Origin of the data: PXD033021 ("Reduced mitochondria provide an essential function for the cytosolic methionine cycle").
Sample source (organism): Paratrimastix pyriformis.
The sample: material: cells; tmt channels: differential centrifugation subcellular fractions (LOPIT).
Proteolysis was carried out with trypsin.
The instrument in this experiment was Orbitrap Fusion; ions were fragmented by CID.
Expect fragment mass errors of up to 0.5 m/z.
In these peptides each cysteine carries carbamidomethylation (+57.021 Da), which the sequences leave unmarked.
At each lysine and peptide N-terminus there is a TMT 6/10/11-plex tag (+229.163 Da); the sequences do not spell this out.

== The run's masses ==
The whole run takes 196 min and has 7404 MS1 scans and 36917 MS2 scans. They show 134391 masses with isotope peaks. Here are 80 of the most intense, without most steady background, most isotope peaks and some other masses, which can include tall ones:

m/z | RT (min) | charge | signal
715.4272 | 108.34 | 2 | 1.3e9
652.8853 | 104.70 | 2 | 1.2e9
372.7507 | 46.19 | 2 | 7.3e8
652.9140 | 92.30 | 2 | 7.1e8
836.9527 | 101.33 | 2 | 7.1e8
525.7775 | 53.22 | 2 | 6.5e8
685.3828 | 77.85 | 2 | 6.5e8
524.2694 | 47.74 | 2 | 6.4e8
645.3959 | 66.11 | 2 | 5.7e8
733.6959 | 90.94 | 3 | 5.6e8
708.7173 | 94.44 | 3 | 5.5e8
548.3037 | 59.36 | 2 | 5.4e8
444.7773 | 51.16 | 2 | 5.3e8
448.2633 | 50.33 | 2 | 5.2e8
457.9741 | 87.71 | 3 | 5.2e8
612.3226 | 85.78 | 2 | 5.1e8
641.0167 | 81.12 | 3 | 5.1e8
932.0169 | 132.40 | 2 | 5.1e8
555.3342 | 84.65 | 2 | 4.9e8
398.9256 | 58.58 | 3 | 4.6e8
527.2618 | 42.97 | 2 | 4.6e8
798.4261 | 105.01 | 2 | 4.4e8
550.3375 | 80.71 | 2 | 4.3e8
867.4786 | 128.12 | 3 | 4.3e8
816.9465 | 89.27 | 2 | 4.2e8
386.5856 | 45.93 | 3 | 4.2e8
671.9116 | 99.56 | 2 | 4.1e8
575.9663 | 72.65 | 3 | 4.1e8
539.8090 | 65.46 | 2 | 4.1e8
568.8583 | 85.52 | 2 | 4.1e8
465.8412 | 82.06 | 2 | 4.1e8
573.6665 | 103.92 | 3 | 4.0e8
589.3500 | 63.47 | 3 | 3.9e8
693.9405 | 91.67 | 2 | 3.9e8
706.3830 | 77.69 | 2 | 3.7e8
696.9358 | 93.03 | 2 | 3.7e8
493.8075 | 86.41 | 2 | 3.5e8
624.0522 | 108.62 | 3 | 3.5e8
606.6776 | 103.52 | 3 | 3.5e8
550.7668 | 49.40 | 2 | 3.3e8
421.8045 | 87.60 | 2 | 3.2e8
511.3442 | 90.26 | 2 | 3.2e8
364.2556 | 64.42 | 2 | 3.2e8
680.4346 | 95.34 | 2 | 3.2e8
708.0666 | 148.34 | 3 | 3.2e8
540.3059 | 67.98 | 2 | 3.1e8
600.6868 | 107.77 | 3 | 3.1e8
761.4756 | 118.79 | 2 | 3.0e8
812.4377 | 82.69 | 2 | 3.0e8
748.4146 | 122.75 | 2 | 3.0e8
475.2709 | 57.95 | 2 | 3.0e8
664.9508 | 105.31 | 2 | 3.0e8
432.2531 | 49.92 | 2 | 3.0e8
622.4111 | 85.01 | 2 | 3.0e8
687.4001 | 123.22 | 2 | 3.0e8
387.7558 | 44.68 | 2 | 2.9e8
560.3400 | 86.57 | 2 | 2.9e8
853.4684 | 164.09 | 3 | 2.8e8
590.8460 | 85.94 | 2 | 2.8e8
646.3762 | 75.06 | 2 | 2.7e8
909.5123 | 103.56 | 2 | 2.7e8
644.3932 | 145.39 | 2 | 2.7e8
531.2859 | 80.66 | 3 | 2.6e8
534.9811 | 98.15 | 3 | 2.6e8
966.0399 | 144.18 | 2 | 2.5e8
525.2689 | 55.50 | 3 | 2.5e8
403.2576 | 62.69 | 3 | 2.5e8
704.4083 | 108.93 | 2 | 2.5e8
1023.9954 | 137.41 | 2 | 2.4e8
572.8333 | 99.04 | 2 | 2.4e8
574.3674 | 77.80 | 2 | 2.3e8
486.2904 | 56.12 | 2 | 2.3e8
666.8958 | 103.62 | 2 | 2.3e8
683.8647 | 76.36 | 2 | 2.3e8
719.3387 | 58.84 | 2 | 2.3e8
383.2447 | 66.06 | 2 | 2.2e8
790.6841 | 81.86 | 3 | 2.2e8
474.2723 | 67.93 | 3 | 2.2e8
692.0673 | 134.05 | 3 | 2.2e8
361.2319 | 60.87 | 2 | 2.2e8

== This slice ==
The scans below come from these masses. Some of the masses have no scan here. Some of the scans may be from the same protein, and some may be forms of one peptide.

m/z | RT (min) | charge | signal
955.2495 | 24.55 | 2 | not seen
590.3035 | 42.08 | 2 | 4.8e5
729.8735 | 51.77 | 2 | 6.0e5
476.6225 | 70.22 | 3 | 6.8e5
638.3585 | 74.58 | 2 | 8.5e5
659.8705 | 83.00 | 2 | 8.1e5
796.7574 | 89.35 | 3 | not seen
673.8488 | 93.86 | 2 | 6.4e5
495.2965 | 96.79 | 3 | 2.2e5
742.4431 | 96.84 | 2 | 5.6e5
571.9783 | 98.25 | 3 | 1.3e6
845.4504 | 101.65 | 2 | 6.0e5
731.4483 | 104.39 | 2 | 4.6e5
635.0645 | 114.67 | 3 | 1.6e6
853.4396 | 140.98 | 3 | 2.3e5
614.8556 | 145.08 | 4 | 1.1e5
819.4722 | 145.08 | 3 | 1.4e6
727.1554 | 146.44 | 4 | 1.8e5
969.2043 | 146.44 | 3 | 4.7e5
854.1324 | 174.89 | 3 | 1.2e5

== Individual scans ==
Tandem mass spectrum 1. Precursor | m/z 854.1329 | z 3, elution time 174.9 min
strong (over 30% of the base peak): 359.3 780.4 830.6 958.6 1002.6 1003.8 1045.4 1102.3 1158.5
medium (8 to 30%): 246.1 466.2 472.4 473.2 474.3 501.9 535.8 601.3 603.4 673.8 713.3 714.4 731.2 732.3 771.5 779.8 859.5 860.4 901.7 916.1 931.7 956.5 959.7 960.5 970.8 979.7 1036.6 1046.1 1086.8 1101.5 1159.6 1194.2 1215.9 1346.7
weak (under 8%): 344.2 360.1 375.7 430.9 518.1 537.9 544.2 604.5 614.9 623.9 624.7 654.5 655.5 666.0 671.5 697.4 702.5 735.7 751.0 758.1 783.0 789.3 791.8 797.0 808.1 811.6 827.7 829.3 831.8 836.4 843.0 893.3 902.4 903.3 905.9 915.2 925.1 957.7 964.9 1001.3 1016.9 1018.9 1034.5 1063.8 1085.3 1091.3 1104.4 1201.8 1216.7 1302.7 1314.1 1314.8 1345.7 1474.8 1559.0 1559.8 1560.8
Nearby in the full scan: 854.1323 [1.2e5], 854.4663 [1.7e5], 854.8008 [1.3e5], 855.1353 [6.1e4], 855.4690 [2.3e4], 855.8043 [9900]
Identified fragments:
ion	m/z
y2+	246.1
y3+	359.3
y4+	472.4
y5+	603.4
y8+	901.7
y9+	958.6
y10+	1086.8
y11+	1215.9
y12+	1314.8
y14+	1559.0
y14++	779.8
b7+	931.7
b8+	1002.6
b8++	501.9
b11+	1345.7
b11++	673.8
b12+	1474.8
b14++	830.6
b17++	979.7
b18++	1045.4
b19++	1101.5
b20++	1158.5
y6-NH3+	714.4
b17-H2O++	970.8
b5+ or y6-H2O+	713.3
y6+ or y13++	731.2
y3+ iso1	360.1
y5+ iso1	604.5
y9+ iso1	959.7
b8+ iso1	1003.8
y11+ iso1	1216.7
Leading candidate: APSLDFAAPFVEQGGLQMLLAR (prob. 99%)
Source protein: Uncharacterized protein (PAPYR_2803, A0ABQ8UTS5)

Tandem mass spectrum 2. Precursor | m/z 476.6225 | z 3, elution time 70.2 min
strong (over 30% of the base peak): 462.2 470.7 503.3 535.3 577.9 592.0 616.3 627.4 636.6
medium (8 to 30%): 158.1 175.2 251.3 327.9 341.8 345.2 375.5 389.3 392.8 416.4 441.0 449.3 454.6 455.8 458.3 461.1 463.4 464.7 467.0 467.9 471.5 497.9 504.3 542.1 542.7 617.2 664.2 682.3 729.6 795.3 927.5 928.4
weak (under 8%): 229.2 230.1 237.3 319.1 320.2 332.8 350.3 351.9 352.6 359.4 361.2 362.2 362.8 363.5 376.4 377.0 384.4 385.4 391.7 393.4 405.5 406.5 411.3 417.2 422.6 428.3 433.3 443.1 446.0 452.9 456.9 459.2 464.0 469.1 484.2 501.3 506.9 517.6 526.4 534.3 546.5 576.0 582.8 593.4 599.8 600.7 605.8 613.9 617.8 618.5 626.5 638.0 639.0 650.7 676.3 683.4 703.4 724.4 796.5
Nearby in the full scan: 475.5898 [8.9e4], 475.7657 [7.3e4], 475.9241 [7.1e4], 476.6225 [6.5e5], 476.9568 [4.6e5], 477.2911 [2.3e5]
Identified fragments:
ion	m/z
y1+	175.2
y3+	359.4
y4+	416.4
y5+	503.3
y6+	616.3
y7+	729.6
y9+	927.5
y9++	464.7
y10++	542.7
b1+	345.2
b2+	501.3
b2++	251.3
b6++	463.4
b8++	535.3
b9++	592.0
b10++	627.4
y1-NH3+	158.1
b7-H2O++	497.9
parent-H2O+++	470.7
y4+ iso1	417.2
y5+ iso1	504.3
y6+ iso1	617.2
Leading candidate: DRPTIISGLAR (prob. 99%)
Source protein: Short-chain dehydrogenase (PAPYR_4391, A0ABQ8UKA2)

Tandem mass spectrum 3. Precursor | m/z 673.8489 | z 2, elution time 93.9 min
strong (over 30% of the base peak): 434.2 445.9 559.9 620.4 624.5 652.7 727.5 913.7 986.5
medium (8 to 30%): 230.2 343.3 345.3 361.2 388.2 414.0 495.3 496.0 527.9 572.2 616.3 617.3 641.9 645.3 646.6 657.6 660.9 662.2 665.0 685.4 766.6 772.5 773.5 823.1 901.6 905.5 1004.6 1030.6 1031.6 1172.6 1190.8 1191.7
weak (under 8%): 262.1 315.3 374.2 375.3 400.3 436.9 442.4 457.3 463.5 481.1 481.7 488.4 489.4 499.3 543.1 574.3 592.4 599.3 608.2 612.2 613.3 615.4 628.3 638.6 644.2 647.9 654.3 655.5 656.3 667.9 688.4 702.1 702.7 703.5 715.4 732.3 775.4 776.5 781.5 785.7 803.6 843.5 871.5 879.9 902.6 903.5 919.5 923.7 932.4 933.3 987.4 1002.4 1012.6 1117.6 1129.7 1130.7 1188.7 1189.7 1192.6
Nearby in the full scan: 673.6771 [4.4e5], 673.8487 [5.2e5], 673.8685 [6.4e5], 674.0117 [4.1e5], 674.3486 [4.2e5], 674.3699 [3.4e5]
Identified fragments:
ion	m/z
y3+	361.2
y5+	662.2
y6+	775.4
y6++	388.2
y8+	1002.4
b1+	345.3
b3+	572.2
b4+	685.4
b5+	871.5
b6+	986.5
b8+	1172.6
y5-NH3+	645.3
parent-H2O++	665.0
b6+ iso1	987.4
Leading candidate: DVQLWDADR (prob. 85%)
Source protein: Cell division cycle 20.1 (PAPYR_7639, A0ABQ8UDZ4)

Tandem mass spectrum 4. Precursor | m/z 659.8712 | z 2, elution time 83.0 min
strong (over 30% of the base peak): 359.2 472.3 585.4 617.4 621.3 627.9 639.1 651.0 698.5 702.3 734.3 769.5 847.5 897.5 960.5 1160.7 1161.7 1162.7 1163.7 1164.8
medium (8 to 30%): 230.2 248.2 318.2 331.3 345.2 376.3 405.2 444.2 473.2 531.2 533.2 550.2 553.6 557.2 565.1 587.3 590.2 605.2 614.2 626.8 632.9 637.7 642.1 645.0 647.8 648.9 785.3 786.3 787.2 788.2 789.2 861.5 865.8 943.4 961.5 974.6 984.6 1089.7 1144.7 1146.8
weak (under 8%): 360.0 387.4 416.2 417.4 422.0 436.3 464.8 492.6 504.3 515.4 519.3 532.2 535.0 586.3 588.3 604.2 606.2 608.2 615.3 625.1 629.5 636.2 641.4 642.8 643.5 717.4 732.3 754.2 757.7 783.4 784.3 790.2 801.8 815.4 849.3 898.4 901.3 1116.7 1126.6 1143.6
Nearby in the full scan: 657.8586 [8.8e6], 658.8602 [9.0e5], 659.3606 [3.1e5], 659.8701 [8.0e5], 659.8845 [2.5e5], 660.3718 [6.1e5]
Identified fragments:
ion	m/z
y3+	422.0
y4+	550.2
y5+	621.3
y6+	734.3
y7+	847.5
y8+	960.5
b1+	359.2
b2+	472.3
b3+	585.4
b4+	698.5
b5+	769.5
b6+	897.5
b7+	984.6
b8+	1144.7
y3-NH3+	405.2
y4-NH3+	533.2
y5-NH3+	604.2
b8-H2O+	1126.6
a1+	331.3
parent-H2O++	651.0
b2+ iso1	473.2
b3+ iso1	586.3
b6+ iso1	898.4
y8+ iso1	961.5
Leading candidate: ELLLAQSCR (prob. 99%)
Source protein: Uncharacterized protein (PAPYR_2803, A0ABQ8UTS5)

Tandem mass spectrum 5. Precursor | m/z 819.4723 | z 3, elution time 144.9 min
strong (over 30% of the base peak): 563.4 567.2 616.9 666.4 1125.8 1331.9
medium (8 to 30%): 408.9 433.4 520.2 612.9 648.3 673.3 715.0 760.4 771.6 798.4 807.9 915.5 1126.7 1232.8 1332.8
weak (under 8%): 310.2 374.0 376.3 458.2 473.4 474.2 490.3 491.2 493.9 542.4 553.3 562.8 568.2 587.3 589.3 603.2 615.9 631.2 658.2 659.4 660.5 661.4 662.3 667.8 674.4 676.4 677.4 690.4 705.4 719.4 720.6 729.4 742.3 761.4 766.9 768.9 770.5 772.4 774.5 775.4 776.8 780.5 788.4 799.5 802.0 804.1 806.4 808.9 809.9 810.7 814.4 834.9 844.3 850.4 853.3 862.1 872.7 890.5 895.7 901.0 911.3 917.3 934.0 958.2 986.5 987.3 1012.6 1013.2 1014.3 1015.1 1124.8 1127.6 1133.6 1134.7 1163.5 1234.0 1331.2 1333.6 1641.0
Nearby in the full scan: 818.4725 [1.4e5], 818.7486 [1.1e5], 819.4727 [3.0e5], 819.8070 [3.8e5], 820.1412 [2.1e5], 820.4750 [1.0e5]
Identified fragments:
ion	m/z
y1+	376.3
y2+	433.4
y3+	520.2
y4+	648.3
y5+	719.4
y6++	408.9
y7+	915.5
y9+	1125.8
y9++	563.4
y10++	612.9
b3+	542.4
b4+	673.3
b5+	760.4
b7+	986.5
b8+	1133.6
b8++	567.2
b9+	1232.8
b9++	616.9
b10+	1331.9
b10++	666.4
b11++	715.0
b12++	771.6
b13+	1641.0
y6-H2O+	798.4
b4+ iso1	674.4
b5+ iso1	761.4
y6-H2O+ iso1	799.5
b7+ iso1	987.3
y9+ iso1	1126.7
b8+ iso1	1134.7
b10+ iso1	1332.8
Leading candidate: AIQMSPEFVVPLVPAQSGK (prob. 99%)
Source protein: Rho GTPase activation protein (PAPYR_9731, A0ABQ8UBS4)

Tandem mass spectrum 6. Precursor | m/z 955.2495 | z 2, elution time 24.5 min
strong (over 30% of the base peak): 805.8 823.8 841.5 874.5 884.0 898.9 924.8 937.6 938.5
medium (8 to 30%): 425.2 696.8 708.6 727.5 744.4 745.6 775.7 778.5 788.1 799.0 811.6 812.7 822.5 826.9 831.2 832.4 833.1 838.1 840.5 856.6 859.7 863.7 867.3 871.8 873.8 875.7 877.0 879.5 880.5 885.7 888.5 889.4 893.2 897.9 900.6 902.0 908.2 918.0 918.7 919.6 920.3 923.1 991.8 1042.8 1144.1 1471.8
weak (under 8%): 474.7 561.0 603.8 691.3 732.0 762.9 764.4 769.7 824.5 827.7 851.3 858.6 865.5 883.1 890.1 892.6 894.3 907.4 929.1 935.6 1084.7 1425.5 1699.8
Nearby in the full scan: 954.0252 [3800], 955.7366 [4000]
Identified fragments: no assignments
Leading candidate: unidentified

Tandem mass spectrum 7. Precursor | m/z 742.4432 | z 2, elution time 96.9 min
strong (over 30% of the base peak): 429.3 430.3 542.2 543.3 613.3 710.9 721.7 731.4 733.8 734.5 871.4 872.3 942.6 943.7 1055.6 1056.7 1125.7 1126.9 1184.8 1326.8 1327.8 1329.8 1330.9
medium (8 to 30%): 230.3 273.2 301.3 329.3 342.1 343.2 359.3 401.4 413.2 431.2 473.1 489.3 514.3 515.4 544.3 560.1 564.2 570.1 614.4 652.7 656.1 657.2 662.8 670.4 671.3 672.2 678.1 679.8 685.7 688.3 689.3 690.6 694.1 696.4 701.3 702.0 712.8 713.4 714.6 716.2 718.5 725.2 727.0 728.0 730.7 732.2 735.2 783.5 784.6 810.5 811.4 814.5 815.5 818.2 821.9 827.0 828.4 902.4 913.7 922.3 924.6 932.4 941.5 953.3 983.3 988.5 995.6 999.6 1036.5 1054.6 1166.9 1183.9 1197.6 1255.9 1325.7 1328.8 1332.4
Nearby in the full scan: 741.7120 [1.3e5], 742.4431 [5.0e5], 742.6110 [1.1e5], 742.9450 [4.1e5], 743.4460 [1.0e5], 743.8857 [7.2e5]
Identified fragments:
ion	m/z
y3+	359.3
y4+	430.3
y8+	814.5
y9+	871.4
y10+	942.6
y11+	1055.6
b1+	301.3
b2+	429.3
b3+	542.2
b4+	613.3
b5+	670.4
b7+	828.4
b8+	941.5
b9+	1054.6
b10+	1125.7
y3-NH3+	342.1
y4-NH3+	413.2
b7-H2O+	810.5
a1+	273.2
a3+	514.3
y11+ iso1	1056.7
Leading candidate: AQLAGASLLAPSR (prob. 99%)
Source protein: alpha-1,3-mannosyl-glycoprotein 2-beta-N-acetylglucosaminyltransferase (PAPYR_10474, A0ABQ8U8I5)

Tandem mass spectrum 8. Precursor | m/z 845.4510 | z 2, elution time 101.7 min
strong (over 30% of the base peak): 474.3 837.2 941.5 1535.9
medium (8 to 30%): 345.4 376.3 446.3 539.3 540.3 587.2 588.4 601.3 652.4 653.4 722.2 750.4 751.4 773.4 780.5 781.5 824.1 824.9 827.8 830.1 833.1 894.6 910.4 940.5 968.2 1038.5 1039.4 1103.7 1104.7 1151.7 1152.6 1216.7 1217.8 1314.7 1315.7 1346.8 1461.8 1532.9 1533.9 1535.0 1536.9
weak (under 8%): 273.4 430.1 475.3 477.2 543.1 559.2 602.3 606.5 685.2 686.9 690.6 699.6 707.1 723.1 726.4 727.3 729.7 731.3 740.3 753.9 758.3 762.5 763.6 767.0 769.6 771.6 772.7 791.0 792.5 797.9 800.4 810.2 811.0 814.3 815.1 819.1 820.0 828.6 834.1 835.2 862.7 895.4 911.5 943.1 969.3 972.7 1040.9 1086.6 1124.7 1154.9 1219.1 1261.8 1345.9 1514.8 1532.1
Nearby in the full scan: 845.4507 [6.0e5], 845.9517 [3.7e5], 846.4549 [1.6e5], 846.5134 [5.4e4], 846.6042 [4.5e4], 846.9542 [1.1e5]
Identified fragments:
ion	m/z
y1+	376.3
y2+	539.3
y3+	652.4
y4+	780.5
y5+	940.5
y6+	1103.7
y7+	1216.7
y8+	1345.9
b1+	345.4
b2+	474.3
b3+	587.2
b4+	750.4
b5+	910.4
b6+	1038.5
b7+	1151.7
b8+	1314.7
y4-H2O+	762.5
y6-NH3+	1086.6
a2+	446.3
a3+	559.2
b2+ iso1	475.3
y2+ iso1	540.3
b4+ iso1	751.4
b8+ iso1	1315.7
Leading candidate: DELYCQLYK (prob. 99%)
Source protein: Rho GTPase activation protein (PAPYR_9731, A0ABQ8UBS4)

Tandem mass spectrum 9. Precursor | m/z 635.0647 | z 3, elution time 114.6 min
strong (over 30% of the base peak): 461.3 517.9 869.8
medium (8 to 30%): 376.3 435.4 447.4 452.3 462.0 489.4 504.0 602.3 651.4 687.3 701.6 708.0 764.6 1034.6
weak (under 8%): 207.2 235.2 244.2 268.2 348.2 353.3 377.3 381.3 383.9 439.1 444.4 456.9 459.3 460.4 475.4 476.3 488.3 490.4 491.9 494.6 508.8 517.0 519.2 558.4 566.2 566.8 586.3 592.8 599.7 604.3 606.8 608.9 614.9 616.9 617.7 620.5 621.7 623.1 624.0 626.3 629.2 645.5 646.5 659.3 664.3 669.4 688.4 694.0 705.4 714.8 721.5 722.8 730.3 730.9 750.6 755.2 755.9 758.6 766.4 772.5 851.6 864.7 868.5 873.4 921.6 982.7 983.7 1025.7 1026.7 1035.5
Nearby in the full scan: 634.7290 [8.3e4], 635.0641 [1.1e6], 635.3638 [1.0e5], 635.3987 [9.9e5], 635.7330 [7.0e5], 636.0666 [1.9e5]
Identified fragments:
ion	m/z
y1+	376.3
y2+	489.4
y4+	701.6
y5+	772.5
y6+	869.8
y6++	435.4
y7+	982.7
y7++	491.9
y9++	608.9
b2+	444.4
b5+	687.3
b7+	921.6
b7++	461.3
b8+	1034.6
b8++	517.9
b11++	651.4
b12++	708.0
b13++	764.6
b5-H2O+	669.4
b7-H2O++	452.3
y3+ or b10++	602.3
y1+ iso1	377.3
y2+ iso1	490.4
b5+ iso1	688.4
y7+ iso1	983.7
b8+ iso1	1035.5
Leading candidate: VDAATPHLPAVLLK (prob. 99%)
Source protein: Rho GTPase activation protein (PAPYR_9731, A0ABQ8UBS4)

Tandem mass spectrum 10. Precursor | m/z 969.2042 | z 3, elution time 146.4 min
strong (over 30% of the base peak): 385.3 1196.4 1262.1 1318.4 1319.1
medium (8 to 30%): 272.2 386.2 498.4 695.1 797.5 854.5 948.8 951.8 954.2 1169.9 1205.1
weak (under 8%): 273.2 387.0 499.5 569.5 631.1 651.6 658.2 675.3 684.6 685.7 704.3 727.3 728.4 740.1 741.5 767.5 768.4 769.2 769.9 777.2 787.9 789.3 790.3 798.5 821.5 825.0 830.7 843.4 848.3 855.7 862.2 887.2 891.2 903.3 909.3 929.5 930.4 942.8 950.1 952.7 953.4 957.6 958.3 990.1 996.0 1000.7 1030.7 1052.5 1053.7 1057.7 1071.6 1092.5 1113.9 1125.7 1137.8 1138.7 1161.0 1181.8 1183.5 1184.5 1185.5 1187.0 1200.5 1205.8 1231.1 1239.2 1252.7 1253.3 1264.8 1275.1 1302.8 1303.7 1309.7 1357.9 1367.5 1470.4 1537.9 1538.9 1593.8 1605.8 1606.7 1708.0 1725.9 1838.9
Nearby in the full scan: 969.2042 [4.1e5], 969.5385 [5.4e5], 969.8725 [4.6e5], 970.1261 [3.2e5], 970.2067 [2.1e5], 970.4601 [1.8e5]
Identified fragments:
ion	m/z
y2+	272.2
y3+	385.3
y4+	498.4
y5+	569.5
y9+	929.5
y11+	1071.6
y17+	1725.9
b5+	684.6
b8+	951.8
y11-H2O+	1053.7
y17-H2O+	1708.0
b6+ or b15++	797.5
y3+ iso1	386.2
b8+ iso1	952.7
Leading candidate: ALQAALGPTGADQLGLQAASDGTALLPR (prob. 99%)
Source protein: Uncharacterized protein (PAPYR_2803, A0ABQ8UTS5)

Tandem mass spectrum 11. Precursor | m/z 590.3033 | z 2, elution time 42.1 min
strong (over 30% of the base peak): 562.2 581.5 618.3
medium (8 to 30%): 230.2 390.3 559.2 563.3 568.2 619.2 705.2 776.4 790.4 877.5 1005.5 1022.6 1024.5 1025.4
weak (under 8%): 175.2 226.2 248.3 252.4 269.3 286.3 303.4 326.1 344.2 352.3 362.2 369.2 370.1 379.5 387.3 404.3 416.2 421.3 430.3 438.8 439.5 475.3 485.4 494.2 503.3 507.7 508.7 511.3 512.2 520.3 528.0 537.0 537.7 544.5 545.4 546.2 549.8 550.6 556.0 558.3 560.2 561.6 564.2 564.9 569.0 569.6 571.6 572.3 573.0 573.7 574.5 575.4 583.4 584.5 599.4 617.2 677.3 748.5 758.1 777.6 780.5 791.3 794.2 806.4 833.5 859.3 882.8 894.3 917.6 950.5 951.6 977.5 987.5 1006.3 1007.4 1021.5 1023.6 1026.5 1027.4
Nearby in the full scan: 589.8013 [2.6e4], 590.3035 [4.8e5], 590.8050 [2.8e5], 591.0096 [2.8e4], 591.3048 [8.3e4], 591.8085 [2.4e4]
Identified fragments:
ion	m/z
y1+	175.2
y3+	404.3
y5+	562.2
y6+	677.3
y7+	790.4
b1+	390.3
b2+	503.3
b3+	618.3
b4+	705.2
b5+	776.4
b6+	877.5
b7+	1005.5
b6-H2O+	859.3
b7-H2O+	987.5
a1+	362.2
parent-H2O++	581.5
y5+ iso1	563.3
b3+ iso1	619.2
y7+ iso1	791.3
b7+ iso1	1006.3
Leading candidate: CIDSATQR (prob. 99%)
Source protein: Rho GTPase activation protein (PAPYR_9731, A0ABQ8UBS4)

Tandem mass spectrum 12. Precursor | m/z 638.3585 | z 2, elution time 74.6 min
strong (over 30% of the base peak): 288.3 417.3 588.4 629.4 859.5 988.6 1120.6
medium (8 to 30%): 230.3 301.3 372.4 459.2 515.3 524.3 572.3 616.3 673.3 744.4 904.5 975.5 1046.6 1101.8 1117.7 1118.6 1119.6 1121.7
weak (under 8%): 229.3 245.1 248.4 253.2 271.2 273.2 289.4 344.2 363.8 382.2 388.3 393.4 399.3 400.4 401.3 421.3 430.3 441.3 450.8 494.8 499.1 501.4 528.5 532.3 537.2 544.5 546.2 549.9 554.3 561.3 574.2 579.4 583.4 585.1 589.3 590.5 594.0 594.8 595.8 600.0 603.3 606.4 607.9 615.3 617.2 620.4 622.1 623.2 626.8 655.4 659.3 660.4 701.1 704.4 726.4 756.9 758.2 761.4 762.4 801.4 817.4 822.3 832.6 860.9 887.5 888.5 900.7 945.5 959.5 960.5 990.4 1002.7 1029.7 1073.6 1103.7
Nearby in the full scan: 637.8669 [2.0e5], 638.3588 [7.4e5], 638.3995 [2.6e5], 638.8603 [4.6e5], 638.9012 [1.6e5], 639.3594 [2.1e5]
Identified fragments:
ion	m/z
y2+	288.3
y3+	417.3
y4+	532.3
y5+	603.3
y6+	704.4
y7+	817.4
y8+	904.5
y9+	975.5
b1+	301.3
b2+	372.4
b3+	459.2
b4+	572.3
b5+	673.3
b6+	744.4
b7+	859.5
b8+	988.6
b9+	1101.8
y3-H2O+	399.3
y4-NH3+	515.3
y8-NH3+	887.5
b3-H2O+	441.3
b4-H2O+	554.3
b5-H2O+	655.4
b6-H2O+	726.4
a1+	273.2
a4+	544.5
parent-H2O++	629.4
Leading candidate: AASLTADELR (prob. 99%)
Source protein: Cwf19l2 protein (PAPYR_6563, A0ABQ8UF21)

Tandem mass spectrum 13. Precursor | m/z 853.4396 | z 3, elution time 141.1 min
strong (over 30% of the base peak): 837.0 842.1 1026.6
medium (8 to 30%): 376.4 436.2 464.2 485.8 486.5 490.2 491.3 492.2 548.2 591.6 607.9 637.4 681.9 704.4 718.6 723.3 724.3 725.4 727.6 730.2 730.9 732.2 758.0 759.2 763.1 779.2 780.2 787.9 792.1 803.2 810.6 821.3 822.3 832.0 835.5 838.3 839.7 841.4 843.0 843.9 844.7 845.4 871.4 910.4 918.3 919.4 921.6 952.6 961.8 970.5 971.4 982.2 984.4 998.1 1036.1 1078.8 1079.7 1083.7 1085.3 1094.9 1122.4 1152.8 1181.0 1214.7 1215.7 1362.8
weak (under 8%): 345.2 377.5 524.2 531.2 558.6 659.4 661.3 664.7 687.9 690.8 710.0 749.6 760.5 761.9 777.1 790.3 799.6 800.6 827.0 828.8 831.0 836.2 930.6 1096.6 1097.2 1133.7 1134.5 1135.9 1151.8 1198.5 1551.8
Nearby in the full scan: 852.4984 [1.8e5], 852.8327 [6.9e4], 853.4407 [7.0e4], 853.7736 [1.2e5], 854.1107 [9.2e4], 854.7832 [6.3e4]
Identified fragments:
ion	m/z
y1+	376.4
y2+	490.2
y3+	637.4
y4+	724.3
y6++	491.3
y7+	1096.6
b1+	345.2
b3+	531.2
b5+	659.4
b7+	871.4
b8+	970.5
b9+	1133.7
b12++	732.2
y5-H2O+ or y12-H2O++	835.5
y12++ or b14-H2O++	844.7
b16-H2O++ or b8-H2O+	952.6
y4+ iso1	725.4
b8+ iso1	971.4
Leading candidate: DAN[+0.9840]GAVLVYDITDQESFNK (prob. 95%)
Source protein: Ras-related protein Rab-21 (PAPYR_3603, A0ABQ8UM07)

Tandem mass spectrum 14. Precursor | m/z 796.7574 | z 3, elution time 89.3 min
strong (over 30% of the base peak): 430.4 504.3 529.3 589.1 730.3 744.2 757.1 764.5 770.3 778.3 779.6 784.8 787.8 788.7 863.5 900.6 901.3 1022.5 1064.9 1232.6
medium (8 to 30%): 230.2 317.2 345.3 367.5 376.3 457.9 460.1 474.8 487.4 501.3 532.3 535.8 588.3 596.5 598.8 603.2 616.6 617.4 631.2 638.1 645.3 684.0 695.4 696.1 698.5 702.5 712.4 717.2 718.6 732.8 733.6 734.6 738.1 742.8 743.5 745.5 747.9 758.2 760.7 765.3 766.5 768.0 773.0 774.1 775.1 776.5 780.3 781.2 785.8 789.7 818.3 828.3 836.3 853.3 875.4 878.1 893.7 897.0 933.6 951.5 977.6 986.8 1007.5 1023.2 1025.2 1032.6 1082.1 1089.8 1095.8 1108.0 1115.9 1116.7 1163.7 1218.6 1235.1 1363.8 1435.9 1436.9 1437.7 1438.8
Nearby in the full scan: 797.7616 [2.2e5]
Identified fragments:
ion	m/z
y3+	345.3
y4+	460.1
y5+	589.1
y15++	901.3
y16++	951.5
b2+	487.4
b3+	588.3
b4+	645.3
b6+	875.4
b13++	900.6
b15++	1022.5
Leading candidate: WATGTEGPLANKDEDAVR (prob. 99%)
Source protein: Uncharacterized protein (PAPYR_2803, A0ABQ8UTS5)

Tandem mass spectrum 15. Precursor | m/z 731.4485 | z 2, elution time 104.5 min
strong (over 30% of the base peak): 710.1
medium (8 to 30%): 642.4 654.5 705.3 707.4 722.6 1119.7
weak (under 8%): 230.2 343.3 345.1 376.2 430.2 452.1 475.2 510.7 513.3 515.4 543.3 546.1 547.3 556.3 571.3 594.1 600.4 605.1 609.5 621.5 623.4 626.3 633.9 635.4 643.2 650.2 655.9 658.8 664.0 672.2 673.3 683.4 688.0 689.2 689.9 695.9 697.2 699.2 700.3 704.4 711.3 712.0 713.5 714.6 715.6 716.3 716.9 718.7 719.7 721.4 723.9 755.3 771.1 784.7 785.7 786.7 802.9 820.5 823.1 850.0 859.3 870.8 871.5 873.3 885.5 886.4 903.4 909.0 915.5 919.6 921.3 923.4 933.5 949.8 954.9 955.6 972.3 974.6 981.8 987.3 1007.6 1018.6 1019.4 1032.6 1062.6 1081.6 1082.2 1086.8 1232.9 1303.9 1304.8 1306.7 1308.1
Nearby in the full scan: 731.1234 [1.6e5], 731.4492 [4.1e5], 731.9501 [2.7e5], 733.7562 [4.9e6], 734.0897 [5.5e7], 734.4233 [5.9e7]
Identified fragments:
ion	m/z
y1+	376.2
y3+	547.3
y4+	707.4
y5+	820.5
y6+	919.6
y7+	1032.6
y8+	1119.7
b1+	343.3
b2+	430.2
b3+	543.3
b4+	642.4
b6+	915.5
a3+	515.4
parent-H2O++	722.6
b4+ iso1	643.2
Leading candidate: ISIVICGNK (prob. 99%)
Source protein: Ras-related protein Rab-21 (PAPYR_3603, A0ABQ8UM07)

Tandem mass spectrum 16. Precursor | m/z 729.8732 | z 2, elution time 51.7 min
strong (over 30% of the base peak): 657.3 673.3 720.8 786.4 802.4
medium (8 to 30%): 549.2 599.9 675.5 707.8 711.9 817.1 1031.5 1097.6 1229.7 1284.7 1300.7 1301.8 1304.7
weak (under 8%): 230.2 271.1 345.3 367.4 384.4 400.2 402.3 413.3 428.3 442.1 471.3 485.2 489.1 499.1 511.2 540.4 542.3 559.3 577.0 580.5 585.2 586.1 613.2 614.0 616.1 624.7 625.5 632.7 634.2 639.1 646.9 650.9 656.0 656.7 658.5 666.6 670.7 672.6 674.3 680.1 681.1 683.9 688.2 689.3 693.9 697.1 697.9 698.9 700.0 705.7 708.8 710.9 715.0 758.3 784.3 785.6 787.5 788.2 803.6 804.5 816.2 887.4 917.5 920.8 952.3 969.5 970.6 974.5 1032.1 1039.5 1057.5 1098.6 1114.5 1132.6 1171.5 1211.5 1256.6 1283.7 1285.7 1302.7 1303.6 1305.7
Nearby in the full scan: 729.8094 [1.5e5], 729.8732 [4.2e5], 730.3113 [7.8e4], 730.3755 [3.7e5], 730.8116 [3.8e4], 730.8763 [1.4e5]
Identified fragments:
ion	m/z
y3+	345.3
y4+	402.3
y7+	673.3
y8+	802.4
y9+	917.5
y10+	974.5
y11+	1031.5
y12+	1132.6
b2+	428.3
b4+	542.3
b5+	657.3
b6+	786.4
b9+	1057.5
b11+	1171.5
b12+	1284.7
y5-H2O+	471.3
y6-NH3+	559.3
y8-H2O+	784.3
b9-H2O+	1039.5
a2+	400.2
a6+	758.3
parent-H2O++	720.8
b5+ iso1	658.5
y7+ iso1	674.3
b6+ iso1	787.5
b12+ iso1	1285.7
Leading candidate: PTGGDEPSSGGLR (prob. 99%)
Source protein: Ras-related protein Rab-21 (PAPYR_3603, A0ABQ8UM07)

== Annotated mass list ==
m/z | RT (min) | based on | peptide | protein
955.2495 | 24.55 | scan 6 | unknown | -
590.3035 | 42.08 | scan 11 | CIDSATQR | Rho GTPase activation protein (A0ABQ8UBS4)
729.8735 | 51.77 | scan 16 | PTGGDEPSSGGLR | Ras-related protein Rab-21 (A0ABQ8UM07)
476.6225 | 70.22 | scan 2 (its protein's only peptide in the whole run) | DRPTIISGLAR | Short-chain dehydrogenase (A0ABQ8UKA2) (rests on one peptide)
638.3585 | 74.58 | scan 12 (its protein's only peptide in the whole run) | AASLTADELR | Cwf19l2 protein (A0ABQ8UF21) (rests on one peptide)
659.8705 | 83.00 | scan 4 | ELLLAQSCR | Uncharacterized protein (A0ABQ8UTS5)
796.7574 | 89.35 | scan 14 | WATGTEGPLANKDEDAVR | Uncharacterized protein (A0ABQ8UTS5)
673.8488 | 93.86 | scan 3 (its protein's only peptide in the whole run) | DVQLWDADR | Cell division cycle 20.1 (A0ABQ8UDZ4) (rests on one peptide)
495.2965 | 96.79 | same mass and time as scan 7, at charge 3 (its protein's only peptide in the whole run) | AQLAGASLLAPSR | alpha-1,3-mannosyl-glycoprotein 2-beta-N-acetylglucosaminyltransferase (A0ABQ8U8I5) (rests on one peptide)
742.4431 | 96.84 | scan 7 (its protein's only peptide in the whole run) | AQLAGASLLAPSR | alpha-1,3-mannosyl-glycoprotein 2-beta-N-acetylglucosaminyltransferase (A0ABQ8U8I5) (rests on one peptide)
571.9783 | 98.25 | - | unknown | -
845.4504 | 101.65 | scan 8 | DELYCQLYK | Rho GTPase activation protein (A0ABQ8UBS4)
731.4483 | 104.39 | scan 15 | ISIVICGNK | Ras-related protein Rab-21 (A0ABQ8UM07)
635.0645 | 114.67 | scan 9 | VDAATPHLPAVLLK | Rho GTPase activation protein (A0ABQ8UBS4)
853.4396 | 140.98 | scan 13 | DAN[+0.9840]GAVLVYDITDQESFNK | Ras-related protein Rab-21 (A0ABQ8UM07)
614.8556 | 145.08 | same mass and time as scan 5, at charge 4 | AIQMSPEFVVPLVPAQSGK | Rho GTPase activation protein (A0ABQ8UBS4)
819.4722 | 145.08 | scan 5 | AIQMSPEFVVPLVPAQSGK | Rho GTPase activation protein (A0ABQ8UBS4)
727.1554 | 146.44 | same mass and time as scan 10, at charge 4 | ALQAALGPTGADQLGLQAASDGTALLPR | Uncharacterized protein (A0ABQ8UTS5)
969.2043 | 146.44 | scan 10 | ALQAALGPTGADQLGLQAASDGTALLPR | Uncharacterized protein (A0ABQ8UTS5)
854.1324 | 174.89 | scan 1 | APSLDFAAPFVEQGGLQMLLAR | Uncharacterized protein (A0ABQ8UTS5)

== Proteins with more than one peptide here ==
- Scans 1, 4, 10 and 14: 4 peptides of Uncharacterized protein (PAPYR_2803, A0ABQ8UTS5). These scans cover residues 496-517, 713-730, 817-825 and 1236-1263 of its 1970 residues.
- Scans 5, 8, 9 and 11: 4 peptides of Rho GTPase activation protein (PAPYR_9731, A0ABQ8UBS4). These scans cover residues 220-228, 392-405 and 535-561 of its 561 residues.
- Scans 13, 15 and 16: 3 peptides of Ras-related protein Rab-21 (PAPYR_3603, A0ABQ8UM07). These scans cover residues 75-93, 109-117 and 174-186 of its 200 residues.